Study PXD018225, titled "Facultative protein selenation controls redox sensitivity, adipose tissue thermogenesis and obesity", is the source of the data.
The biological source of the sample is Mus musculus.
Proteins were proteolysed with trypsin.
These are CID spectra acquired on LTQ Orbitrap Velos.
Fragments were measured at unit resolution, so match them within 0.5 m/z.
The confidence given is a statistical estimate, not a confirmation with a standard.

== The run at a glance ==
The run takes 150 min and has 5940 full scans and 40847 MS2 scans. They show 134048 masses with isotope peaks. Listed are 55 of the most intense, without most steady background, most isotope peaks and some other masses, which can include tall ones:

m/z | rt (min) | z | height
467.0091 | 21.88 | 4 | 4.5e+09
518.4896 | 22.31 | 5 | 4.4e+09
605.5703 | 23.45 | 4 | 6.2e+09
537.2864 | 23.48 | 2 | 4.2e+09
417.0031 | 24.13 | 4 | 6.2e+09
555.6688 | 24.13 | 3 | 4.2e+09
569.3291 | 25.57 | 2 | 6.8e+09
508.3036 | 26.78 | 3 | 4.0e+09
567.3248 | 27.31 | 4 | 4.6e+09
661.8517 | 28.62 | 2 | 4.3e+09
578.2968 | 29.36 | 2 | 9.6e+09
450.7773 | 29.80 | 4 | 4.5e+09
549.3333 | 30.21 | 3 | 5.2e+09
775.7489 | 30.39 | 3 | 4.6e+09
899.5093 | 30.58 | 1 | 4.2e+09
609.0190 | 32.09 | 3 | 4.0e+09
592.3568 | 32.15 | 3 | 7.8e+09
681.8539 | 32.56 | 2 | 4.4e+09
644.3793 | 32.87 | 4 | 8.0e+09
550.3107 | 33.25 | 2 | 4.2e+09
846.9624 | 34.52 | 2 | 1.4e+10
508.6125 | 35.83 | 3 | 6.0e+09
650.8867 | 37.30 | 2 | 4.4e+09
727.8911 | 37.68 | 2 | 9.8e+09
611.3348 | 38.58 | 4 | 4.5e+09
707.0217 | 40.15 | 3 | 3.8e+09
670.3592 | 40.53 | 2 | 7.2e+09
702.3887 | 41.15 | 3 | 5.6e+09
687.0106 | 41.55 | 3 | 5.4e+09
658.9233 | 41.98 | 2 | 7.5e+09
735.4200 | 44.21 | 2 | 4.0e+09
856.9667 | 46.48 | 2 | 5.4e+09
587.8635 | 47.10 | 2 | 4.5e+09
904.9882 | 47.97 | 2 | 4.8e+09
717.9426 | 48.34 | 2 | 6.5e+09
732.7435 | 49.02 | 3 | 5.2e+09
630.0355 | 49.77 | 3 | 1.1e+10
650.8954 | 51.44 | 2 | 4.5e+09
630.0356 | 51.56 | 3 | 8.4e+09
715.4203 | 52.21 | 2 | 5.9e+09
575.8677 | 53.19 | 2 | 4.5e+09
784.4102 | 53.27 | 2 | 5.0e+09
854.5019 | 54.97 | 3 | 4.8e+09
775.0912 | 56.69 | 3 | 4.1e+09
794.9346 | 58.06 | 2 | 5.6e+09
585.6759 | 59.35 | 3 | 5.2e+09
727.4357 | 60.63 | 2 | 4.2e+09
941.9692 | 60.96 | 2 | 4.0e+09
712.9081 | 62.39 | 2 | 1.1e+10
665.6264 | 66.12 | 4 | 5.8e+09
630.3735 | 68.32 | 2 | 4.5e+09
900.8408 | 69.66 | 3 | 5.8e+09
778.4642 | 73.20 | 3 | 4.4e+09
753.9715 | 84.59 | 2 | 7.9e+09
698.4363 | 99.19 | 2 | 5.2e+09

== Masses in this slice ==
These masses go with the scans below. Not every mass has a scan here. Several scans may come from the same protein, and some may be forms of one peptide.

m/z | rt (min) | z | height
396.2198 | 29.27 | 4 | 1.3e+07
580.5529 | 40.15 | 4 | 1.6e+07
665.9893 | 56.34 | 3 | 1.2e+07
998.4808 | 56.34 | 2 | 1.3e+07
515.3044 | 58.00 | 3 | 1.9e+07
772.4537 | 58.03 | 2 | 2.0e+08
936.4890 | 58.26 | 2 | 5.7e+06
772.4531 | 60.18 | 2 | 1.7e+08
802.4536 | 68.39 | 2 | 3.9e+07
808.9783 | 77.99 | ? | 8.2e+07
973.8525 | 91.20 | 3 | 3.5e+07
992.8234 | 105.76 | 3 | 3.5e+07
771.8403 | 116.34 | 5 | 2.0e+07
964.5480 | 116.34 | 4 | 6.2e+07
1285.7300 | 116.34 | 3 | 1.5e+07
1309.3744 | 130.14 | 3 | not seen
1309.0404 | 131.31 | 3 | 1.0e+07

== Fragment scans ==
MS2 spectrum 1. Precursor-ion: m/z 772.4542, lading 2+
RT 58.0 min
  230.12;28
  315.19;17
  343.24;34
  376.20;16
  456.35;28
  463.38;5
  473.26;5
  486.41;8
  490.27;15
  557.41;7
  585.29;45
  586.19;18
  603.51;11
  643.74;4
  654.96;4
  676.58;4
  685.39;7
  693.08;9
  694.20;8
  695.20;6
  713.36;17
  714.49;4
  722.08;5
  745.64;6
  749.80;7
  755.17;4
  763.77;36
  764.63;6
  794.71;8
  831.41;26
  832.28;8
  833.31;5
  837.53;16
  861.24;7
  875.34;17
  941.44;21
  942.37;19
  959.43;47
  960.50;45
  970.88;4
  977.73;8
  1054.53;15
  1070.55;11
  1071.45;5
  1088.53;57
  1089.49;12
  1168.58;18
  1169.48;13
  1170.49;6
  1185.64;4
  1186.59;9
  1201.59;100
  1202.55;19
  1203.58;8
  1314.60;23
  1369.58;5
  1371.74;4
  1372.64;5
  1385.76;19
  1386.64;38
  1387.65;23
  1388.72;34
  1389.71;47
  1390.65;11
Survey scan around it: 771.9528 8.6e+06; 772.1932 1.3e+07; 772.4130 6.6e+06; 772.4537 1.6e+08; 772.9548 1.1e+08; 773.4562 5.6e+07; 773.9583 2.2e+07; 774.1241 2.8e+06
Best match: [+229.1629]-IIEQC[+125.0477]LNK[+229.1629]
Match confidence: 99%
From: NADH dehydrogenase [ubiquinone] iron-sulfur protein 2, mitochondrial (Ndufs2, Q91WD5)
Identified fragments:
315.19 → a1
343.24 → b1
376.20 → y1
456.35 → b2
473.26 → y2-17
490.27 → y2
557.41 → a3
585.29 → b3
586.19 → b3 13C
603.51 → y3
685.39 → a4
713.36 → b4
714.49 → b4 13C
763.77 → prec-18^2
831.41 → y4
832.28 → y4 13C
941.44 → b5
959.43 → y5
1054.53 → b6
1070.55 → y6-18
1088.53 → y6
1089.49 → y6 13C
1168.58 → b7
1169.48 → b7 13C
1201.59 → y7
1202.55 → y7 13C

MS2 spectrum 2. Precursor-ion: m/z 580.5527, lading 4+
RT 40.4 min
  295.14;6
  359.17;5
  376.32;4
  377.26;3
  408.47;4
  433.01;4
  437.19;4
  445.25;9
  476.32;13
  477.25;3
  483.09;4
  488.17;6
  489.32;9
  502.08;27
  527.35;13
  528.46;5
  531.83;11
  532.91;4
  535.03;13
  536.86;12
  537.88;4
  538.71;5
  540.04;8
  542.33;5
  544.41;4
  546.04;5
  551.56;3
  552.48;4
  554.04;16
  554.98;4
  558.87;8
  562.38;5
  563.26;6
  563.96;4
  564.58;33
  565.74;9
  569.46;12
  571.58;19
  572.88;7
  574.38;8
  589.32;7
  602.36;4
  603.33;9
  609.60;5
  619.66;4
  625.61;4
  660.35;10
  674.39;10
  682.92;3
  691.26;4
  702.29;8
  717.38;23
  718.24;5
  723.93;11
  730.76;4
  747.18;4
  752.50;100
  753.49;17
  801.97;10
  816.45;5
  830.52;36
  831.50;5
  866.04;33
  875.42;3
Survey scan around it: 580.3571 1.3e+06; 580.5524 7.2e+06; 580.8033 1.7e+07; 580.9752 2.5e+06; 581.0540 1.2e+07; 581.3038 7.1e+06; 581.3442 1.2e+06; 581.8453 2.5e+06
Best match: [+229.1629]-M[+15.9949]VLAGVGVEHEHLVEC[+125.0477]AR
Match confidence: 99%
From: Mitochondrial-processing peptidase subunit alpha (Pmpca, Q9DC61)
Identified fragments:
476.32 → b2
477.25 → b2 13C
535.03 → y13^3
554.04 → y14^3
589.32 → b3
603.33 → y4
660.35 → b4
674.39 → y10^2
702.29 → y5
717.38 → b5
718.24 → b5 13C
723.93 → y11^2
752.50 → y12^2
801.97 → y13^2
816.45 → b6
830.52 → y14^2
866.04 → y15^2

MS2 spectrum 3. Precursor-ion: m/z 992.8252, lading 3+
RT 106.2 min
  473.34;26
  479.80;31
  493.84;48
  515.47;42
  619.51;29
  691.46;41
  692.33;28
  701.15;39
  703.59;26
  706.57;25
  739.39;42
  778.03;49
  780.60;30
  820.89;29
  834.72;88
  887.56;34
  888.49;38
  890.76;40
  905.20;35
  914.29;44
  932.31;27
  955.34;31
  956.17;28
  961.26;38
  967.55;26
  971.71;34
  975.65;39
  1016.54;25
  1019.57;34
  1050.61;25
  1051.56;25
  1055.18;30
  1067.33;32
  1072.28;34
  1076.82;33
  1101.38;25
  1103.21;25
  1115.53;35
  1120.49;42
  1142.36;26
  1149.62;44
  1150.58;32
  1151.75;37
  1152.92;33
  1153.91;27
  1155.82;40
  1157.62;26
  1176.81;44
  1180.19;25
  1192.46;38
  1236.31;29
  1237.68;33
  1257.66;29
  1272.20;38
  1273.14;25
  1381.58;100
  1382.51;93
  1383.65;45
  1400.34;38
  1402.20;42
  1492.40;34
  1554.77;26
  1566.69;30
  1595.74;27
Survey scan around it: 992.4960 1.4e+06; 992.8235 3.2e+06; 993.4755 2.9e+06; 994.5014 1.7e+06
Best match: [+229.1629]-IATPFQVYSWTAPQAEHAMDC[+125.0477]VR with an M+1 precursor
Match confidence: 60%
From: Clustered mitochondria protein homolog (Cluh, Q5SW19), if the peptide is right
Identified fragments:
515.47 → b3
691.46 → y11^2
887.56 → b6
914.29 → y15^2
1149.62 → b8
1150.58 → b8 13C
1180.19 → b19^2
1237.68 → b20^2
1381.58 → y11
1382.51 → y11 13C

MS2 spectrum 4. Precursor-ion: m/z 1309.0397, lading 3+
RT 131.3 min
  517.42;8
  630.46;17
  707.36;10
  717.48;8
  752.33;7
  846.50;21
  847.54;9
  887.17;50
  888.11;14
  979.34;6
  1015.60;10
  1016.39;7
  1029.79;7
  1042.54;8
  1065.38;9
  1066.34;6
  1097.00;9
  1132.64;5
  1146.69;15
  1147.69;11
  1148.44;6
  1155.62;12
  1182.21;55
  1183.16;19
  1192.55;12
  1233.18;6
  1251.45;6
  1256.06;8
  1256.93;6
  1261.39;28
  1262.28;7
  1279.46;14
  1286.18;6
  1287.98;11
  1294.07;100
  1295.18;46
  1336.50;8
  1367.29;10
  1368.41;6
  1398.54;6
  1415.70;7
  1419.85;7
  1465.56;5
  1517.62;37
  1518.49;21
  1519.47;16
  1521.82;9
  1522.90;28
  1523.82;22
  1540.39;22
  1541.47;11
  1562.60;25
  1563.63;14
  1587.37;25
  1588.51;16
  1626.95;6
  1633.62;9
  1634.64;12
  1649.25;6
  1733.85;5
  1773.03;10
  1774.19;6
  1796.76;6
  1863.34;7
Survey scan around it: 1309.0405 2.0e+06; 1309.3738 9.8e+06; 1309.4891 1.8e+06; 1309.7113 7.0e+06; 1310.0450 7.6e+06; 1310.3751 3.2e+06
Best match: [+229.1629]-STVLSEPVLFLK[+229.1629]PSTAYAPEGSPVLMP[+15.9949]AYC[+125.0477]R with an M+2 precursor
Match confidence: 60%
Other possibilities: [+229.1629]-STVLSEPVLFLK[+229.1629]PSTAYAPEGSPVLM[+15.9949]PAYC[+125.0477]R with an M+2 precursor (35%)
From: Oxaloacetate tautomerase FAHD1, mitochondrial (Fahd1, Q8R0F8)
Identified fragments, assuming the first:
517.42 → b3
630.46 → b4
717.48 → b5
846.50 → b6
847.54 → b6 13C
887.17 → b12^2
979.34 → b14^2
1029.79 → b15^2
1042.54 → b8
1065.38 → b16^2
1146.69 → b17^2
1155.62 → b9
1182.21 → b18^2
1286.18 → b20-18^2
1367.29 → b22^2
1465.56 → b24^2
1521.82 → b25^2
1587.37 → b26^2
1773.03 → b12
1774.19 → b12 13C

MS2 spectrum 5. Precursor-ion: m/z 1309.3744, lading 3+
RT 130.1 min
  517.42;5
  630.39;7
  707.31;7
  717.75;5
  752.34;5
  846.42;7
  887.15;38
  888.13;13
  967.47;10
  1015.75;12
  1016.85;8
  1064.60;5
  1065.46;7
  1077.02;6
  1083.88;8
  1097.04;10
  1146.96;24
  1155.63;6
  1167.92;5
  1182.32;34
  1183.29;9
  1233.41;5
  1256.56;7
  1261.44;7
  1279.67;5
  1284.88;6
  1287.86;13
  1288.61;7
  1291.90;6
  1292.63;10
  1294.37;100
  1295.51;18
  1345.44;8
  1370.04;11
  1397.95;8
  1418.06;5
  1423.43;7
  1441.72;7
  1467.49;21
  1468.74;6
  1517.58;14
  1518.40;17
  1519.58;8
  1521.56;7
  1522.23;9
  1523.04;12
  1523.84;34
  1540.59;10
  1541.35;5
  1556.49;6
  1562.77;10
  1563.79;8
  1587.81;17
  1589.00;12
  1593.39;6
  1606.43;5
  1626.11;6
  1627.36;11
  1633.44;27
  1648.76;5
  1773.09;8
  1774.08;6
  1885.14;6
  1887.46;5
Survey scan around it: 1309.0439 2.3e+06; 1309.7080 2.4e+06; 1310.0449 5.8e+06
Best match: [+229.1629]-STVLSEPVLFLK[+229.1629]PSTAYAPEGSPVLM[+15.9949]PAYC[+125.0477]R with an M+3 precursor
Match confidence: 45%
Other possibilities: [+229.1629]-STVLSEPVLFLK[+229.1629]PSTAYAPEGSPVLMP[+15.9949]AYC[+125.0477]R with an M+3 precursor (15%); [+229.1629]-STVLSEPVLFLK[+229.1629]PSTAYAP[+15.9949]EGSPVLMPAYC[+125.0477]R with an M+3 precursor (15%); [+229.1629]-STVLSEPVLFLK[+229.1629]PSTAYAPEGSP[+15.9949]VLMPAYC[+125.0477]R with an M+3 precursor (10%)
From: Oxaloacetate tautomerase FAHD1, mitochondrial (Fahd1, Q8R0F8)
Identified fragments, assuming the first:
517.42 → b3
630.39 → b4
846.42 → b6
887.15 → b12^2
1065.46 → b16^2
1146.96 → b17^2
1155.63 → b9
1182.32 → b18^2
1284.88 → b10-18
1397.95 → b11-18
1522.23 → b25^2
1773.09 → b12
1774.08 → b12 13C

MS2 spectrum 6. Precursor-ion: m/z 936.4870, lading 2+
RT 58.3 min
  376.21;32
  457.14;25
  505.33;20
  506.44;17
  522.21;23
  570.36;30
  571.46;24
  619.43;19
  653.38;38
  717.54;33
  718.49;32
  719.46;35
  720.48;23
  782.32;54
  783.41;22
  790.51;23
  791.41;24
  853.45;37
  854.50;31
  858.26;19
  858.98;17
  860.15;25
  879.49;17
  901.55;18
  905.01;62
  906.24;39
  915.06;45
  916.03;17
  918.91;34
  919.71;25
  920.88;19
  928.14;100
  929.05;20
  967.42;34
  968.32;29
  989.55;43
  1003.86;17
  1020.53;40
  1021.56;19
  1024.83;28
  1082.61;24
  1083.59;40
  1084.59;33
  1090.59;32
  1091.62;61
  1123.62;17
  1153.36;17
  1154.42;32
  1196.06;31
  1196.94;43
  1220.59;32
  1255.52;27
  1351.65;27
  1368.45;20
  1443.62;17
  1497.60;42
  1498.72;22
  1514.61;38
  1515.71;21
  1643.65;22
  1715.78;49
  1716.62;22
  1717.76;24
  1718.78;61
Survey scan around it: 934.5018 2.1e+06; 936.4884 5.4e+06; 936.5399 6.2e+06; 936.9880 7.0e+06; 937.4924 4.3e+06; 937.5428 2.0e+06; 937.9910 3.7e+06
Best match: [+229.1629]-EYMEANWTLEK[+229.1629]
Match confidence: 99%
From: Nuclear pore complex protein Nup107 (Nup107, Q8BH74)
Identified fragments:
376.21 → y1
505.33 → y2
522.21 → b2
653.38 → b3
719.46 → y4
782.32 → b4
783.41 → b4 13C
853.45 → b5
967.42 → b6
1090.59 → y7
1153.36 → b7

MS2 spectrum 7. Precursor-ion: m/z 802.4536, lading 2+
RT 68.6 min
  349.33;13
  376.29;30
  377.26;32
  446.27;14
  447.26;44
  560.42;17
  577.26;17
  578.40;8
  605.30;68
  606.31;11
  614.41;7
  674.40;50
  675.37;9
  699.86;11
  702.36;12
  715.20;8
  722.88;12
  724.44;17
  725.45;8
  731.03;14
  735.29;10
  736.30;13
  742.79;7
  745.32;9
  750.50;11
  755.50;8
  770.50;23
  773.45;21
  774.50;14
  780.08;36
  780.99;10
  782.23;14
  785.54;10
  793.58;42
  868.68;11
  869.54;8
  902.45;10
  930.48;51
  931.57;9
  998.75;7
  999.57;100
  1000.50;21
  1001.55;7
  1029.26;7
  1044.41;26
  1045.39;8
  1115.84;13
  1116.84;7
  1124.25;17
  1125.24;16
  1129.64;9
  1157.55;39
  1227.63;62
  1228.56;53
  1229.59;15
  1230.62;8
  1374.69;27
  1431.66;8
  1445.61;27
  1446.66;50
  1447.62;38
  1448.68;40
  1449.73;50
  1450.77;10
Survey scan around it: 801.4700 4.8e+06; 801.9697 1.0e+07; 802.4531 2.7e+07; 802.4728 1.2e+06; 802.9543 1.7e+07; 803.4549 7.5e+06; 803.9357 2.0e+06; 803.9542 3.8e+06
Best match: [+229.1629]-FC[+125.0477]PVENIAK[+229.1629]
Match confidence: 99%
From: Mitochondrial-processing peptidase subunit alpha (Pmpca, Q9DC61)
Identified fragments:
349.33 → a1
376.29 → y1
377.26 → b1
447.26 → y2
560.42 → y3
577.26 → a2
605.30 → b2
606.31 → b2 13C
614.41 → y8^2
674.40 → y4
675.37 → y4 13C
702.36 → b3
785.54 → y5-18
793.58 → prec-18^2
902.45 → y6
930.48 → b5
931.57 → b5 13C
999.57 → y7
1000.50 → y7 13C
1044.41 → b6
1045.39 → b6 13C
1157.55 → b7
1227.63 → y8

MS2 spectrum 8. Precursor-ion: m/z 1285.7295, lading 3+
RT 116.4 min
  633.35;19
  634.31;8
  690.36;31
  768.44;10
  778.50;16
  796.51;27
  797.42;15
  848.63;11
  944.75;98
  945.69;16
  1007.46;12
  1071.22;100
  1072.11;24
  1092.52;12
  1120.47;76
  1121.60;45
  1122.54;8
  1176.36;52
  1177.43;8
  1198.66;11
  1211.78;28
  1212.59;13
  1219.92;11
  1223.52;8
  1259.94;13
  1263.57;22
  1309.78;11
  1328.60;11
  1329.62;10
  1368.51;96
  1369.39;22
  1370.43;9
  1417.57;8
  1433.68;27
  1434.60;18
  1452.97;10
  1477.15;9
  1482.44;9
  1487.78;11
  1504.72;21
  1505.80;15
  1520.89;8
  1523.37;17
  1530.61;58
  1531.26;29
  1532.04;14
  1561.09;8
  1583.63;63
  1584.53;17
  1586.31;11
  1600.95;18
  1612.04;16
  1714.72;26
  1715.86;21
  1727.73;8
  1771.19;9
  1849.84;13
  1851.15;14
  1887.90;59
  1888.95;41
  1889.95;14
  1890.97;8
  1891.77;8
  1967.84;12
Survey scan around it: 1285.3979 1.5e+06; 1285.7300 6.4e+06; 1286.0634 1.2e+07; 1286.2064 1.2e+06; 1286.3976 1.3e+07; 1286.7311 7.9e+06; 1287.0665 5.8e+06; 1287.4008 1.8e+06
Best match: [+229.1629]-SSGATYPNIPLSSPLPGVPK[+229.1629]PIFATVDGQEK[+229.1629]
Match confidence: 90%
From: Mitochondrial-processing peptidase subunit alpha (Pmpca, Q9DC61)
Identified fragments:
633.35 → y3 or b5
690.36 → y4
768.44 → a6
796.51 → b6
797.42 → b6 13C
944.75 → y13^2
1007.46 → b8
1071.22 → y16^2
1092.52 → a9
1120.47 → b9
1121.60 → b9 13C
1176.36 → y18^2
1211.78 → b20^2
1219.92 → y19^2
1223.52 → y9
1263.57 → y20^2
1368.51 → y22^2
1417.57 → b12
1433.68 → y11
1434.60 → y11 13C
1487.78 → b13-17
1504.72 → b13
1505.80 → b13 13C
1530.61 → y25^2
1583.63 → b27^2
1612.04 → y26^2 or b28^2
1714.72 → b15
1715.86 → b15 13C
1887.90 → y13
1888.95 → y13 13C
1967.84 → b18

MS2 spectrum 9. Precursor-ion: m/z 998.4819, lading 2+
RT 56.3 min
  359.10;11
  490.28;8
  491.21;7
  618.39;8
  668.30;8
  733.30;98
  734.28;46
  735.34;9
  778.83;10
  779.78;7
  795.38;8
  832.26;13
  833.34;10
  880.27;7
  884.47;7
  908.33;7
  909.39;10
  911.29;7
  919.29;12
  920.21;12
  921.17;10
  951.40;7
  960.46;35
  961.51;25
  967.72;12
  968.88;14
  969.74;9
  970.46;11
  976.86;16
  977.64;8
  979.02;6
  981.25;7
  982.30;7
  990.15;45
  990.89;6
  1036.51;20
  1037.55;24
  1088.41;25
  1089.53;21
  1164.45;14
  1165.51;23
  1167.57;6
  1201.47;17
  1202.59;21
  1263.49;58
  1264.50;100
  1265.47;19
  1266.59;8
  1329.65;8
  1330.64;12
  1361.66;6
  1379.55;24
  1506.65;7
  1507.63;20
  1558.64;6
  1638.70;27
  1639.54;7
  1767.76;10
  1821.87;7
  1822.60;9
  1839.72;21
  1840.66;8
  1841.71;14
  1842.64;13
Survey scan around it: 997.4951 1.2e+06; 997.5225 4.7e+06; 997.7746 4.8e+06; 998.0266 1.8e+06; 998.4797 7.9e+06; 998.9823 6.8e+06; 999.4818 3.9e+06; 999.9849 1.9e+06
Best match: [+229.1629]-EMQDVQGALQC[+125.0477]YTR
Match confidence: 99%
From: UDP-N-acetylglucosamine--peptide N-acetylglucosaminyltransferase 110 kDa subunit (Ogt, Q8CGY8)
Identified fragments:
359.10 → b1
490.28 → b2 or y7^2
618.39 → b3
733.30 → b4
734.28 → b4 13C
795.38 → y5
832.26 → b5
908.33 → y6
960.46 → b6
961.51 → b6 13C
1036.51 → y8
1088.41 → b8
1089.53 → b8 13C
1164.45 → y9
1201.47 → b9
1263.49 → y10
1329.65 → b10
1361.66 → y11-17
1506.65 → y12
1821.87 → b13

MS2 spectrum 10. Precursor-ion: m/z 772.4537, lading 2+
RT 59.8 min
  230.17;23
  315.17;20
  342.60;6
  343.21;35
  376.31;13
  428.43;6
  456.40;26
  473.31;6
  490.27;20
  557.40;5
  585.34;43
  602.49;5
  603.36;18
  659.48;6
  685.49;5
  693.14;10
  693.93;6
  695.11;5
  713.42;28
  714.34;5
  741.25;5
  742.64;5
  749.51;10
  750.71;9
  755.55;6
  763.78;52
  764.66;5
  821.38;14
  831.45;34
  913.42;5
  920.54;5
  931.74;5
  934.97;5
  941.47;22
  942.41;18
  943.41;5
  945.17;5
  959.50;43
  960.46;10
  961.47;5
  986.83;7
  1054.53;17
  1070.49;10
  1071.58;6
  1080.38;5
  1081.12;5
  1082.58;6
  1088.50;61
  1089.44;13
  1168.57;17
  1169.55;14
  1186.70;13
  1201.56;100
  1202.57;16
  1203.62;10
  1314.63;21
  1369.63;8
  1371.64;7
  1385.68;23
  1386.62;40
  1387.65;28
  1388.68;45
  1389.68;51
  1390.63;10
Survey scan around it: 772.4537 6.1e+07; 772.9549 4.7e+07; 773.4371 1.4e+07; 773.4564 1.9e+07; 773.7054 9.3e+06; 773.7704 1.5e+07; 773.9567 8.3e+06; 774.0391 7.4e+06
Same precursor as scan 1, but 2 min later. The peaks in common include scan 1's b7, y1, y2, y3, y4, y5, y6 and y7.
Best match: [+229.1629]-IIEQC[+125.0477]LNK[+229.1629]
Match confidence: 99%
From: NADH dehydrogenase [ubiquinone] iron-sulfur protein 2, mitochondrial (Ndufs2, Q91WD5)
Identified fragments:
315.17 → a1
343.21 → b1
376.31 → y1
428.43 → a2
456.40 → b2
473.31 → y2-17
490.27 → y2
557.40 → a3
585.34 → b3
603.36 → y3
685.49 → a4
713.42 → b4
714.34 → b4 13C
763.78 → prec-18^2
831.45 → y4
913.42 → a5
941.47 → b5
959.50 → y5
960.46 → y5 13C
1054.53 → b6
1070.49 → y6-18
1088.50 → y6
1089.44 → y6 13C
1168.57 → b7
1169.55 → b7 13C
1201.56 → y7
1202.57 → y7 13C

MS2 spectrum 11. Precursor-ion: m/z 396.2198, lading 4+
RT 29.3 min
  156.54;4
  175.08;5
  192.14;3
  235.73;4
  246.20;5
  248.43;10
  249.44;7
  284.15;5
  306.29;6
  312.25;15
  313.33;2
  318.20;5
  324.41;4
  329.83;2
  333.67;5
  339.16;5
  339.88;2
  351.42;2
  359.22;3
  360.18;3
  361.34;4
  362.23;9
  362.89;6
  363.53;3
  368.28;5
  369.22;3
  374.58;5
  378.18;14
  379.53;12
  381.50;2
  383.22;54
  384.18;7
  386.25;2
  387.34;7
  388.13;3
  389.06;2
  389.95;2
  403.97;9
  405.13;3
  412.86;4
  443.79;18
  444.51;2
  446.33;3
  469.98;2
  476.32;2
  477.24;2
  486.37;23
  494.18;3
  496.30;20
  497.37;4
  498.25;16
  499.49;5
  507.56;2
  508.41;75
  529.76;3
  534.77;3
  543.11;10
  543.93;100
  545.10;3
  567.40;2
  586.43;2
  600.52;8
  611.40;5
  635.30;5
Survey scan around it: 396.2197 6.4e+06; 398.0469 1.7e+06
Best match: [+229.1629]-MHLFQEAIAHR
Match confidence: 99%
From: GATOR1 complex protein DEPDC5 (Depdc5, P61460)
Identified fragments:
175.08 → y1
312.25 → y2
362.23 → y9^3
383.22 → y3
384.18 → y3 13C
403.97 → y7-18^2
443.79 → b5^2
486.37 → y8^2
496.30 → y4
497.37 → y4 13C
498.25 → b2
508.41 → b6^2
543.11 → y9^2
543.93 → b7^2
567.40 → y5
600.52 → b8^2

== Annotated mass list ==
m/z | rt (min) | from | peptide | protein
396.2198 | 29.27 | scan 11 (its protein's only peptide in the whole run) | [+229.1629]-MHLFQEAIAHR | Depdc5 (rests on one peptide)
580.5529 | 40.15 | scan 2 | [+229.1629]-M[+15.9949]VLAGVGVEHEHLVEC[+125.0477]AR | Pmpca
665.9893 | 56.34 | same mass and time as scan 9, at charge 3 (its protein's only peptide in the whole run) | [+229.1629]-EMQDVQGALQC[+125.0477]YTR | Ogt (rests on one peptide)
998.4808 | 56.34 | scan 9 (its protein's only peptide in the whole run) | [+229.1629]-EMQDVQGALQC[+125.0477]YTR | Ogt (rests on one peptide)
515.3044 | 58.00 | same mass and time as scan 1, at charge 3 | [+229.1629]-IIEQC[+125.0477]LNK[+229.1629] | Ndufs2
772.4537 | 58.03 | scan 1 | [+229.1629]-IIEQC[+125.0477]LNK[+229.1629] | Ndufs2
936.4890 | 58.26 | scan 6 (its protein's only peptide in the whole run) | [+229.1629]-EYMEANWTLEK[+229.1629] | Nup107 (rests on one peptide)
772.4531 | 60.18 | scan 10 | [+229.1629]-IIEQC[+125.0477]LNK[+229.1629] | Ndufs2
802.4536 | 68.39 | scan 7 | [+229.1629]-FC[+125.0477]PVENIAK[+229.1629] | Pmpca
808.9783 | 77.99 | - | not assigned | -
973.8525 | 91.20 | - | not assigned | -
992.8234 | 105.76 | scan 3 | [+229.1629]-IATPFQVYSWTAPQAEHAMDC[+125.0477]VR with an M+1 precursor (uncertain) | Cluh, if the peptide is right
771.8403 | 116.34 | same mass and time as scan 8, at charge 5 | [+229.1629]-SSGATYPNIPLSSPLPGVPK[+229.1629]PIFATVDGQEK[+229.1629] | Pmpca
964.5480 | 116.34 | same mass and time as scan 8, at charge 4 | [+229.1629]-SSGATYPNIPLSSPLPGVPK[+229.1629]PIFATVDGQEK[+229.1629] | Pmpca
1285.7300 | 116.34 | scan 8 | [+229.1629]-SSGATYPNIPLSSPLPGVPK[+229.1629]PIFATVDGQEK[+229.1629] | Pmpca
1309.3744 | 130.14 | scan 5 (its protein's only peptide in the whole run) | [+229.1629]-STVLSEPVLFLK[+229.1629]PSTAYAPEGSPVLM[+15.9949]PAYC[+125.0477]R with an M+3 precursor (site uncertain) | Fahd1 (rests on one peptide)
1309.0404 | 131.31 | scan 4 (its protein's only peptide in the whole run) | [+229.1629]-STVLSEPVLFLK[+229.1629]PSTAYAPEGSPVLMP[+15.9949]AYC[+125.0477]R with an M+2 precursor (site uncertain) | Fahd1 (rests on one peptide)

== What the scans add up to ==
- Scans 2, 7 and 8: 3 peptides of Mitochondrial-processing peptidase subunit alpha (Pmpca, Q9DC61). These scans cover residues 33-63, 223-231 and 250-267 of its 524 residues.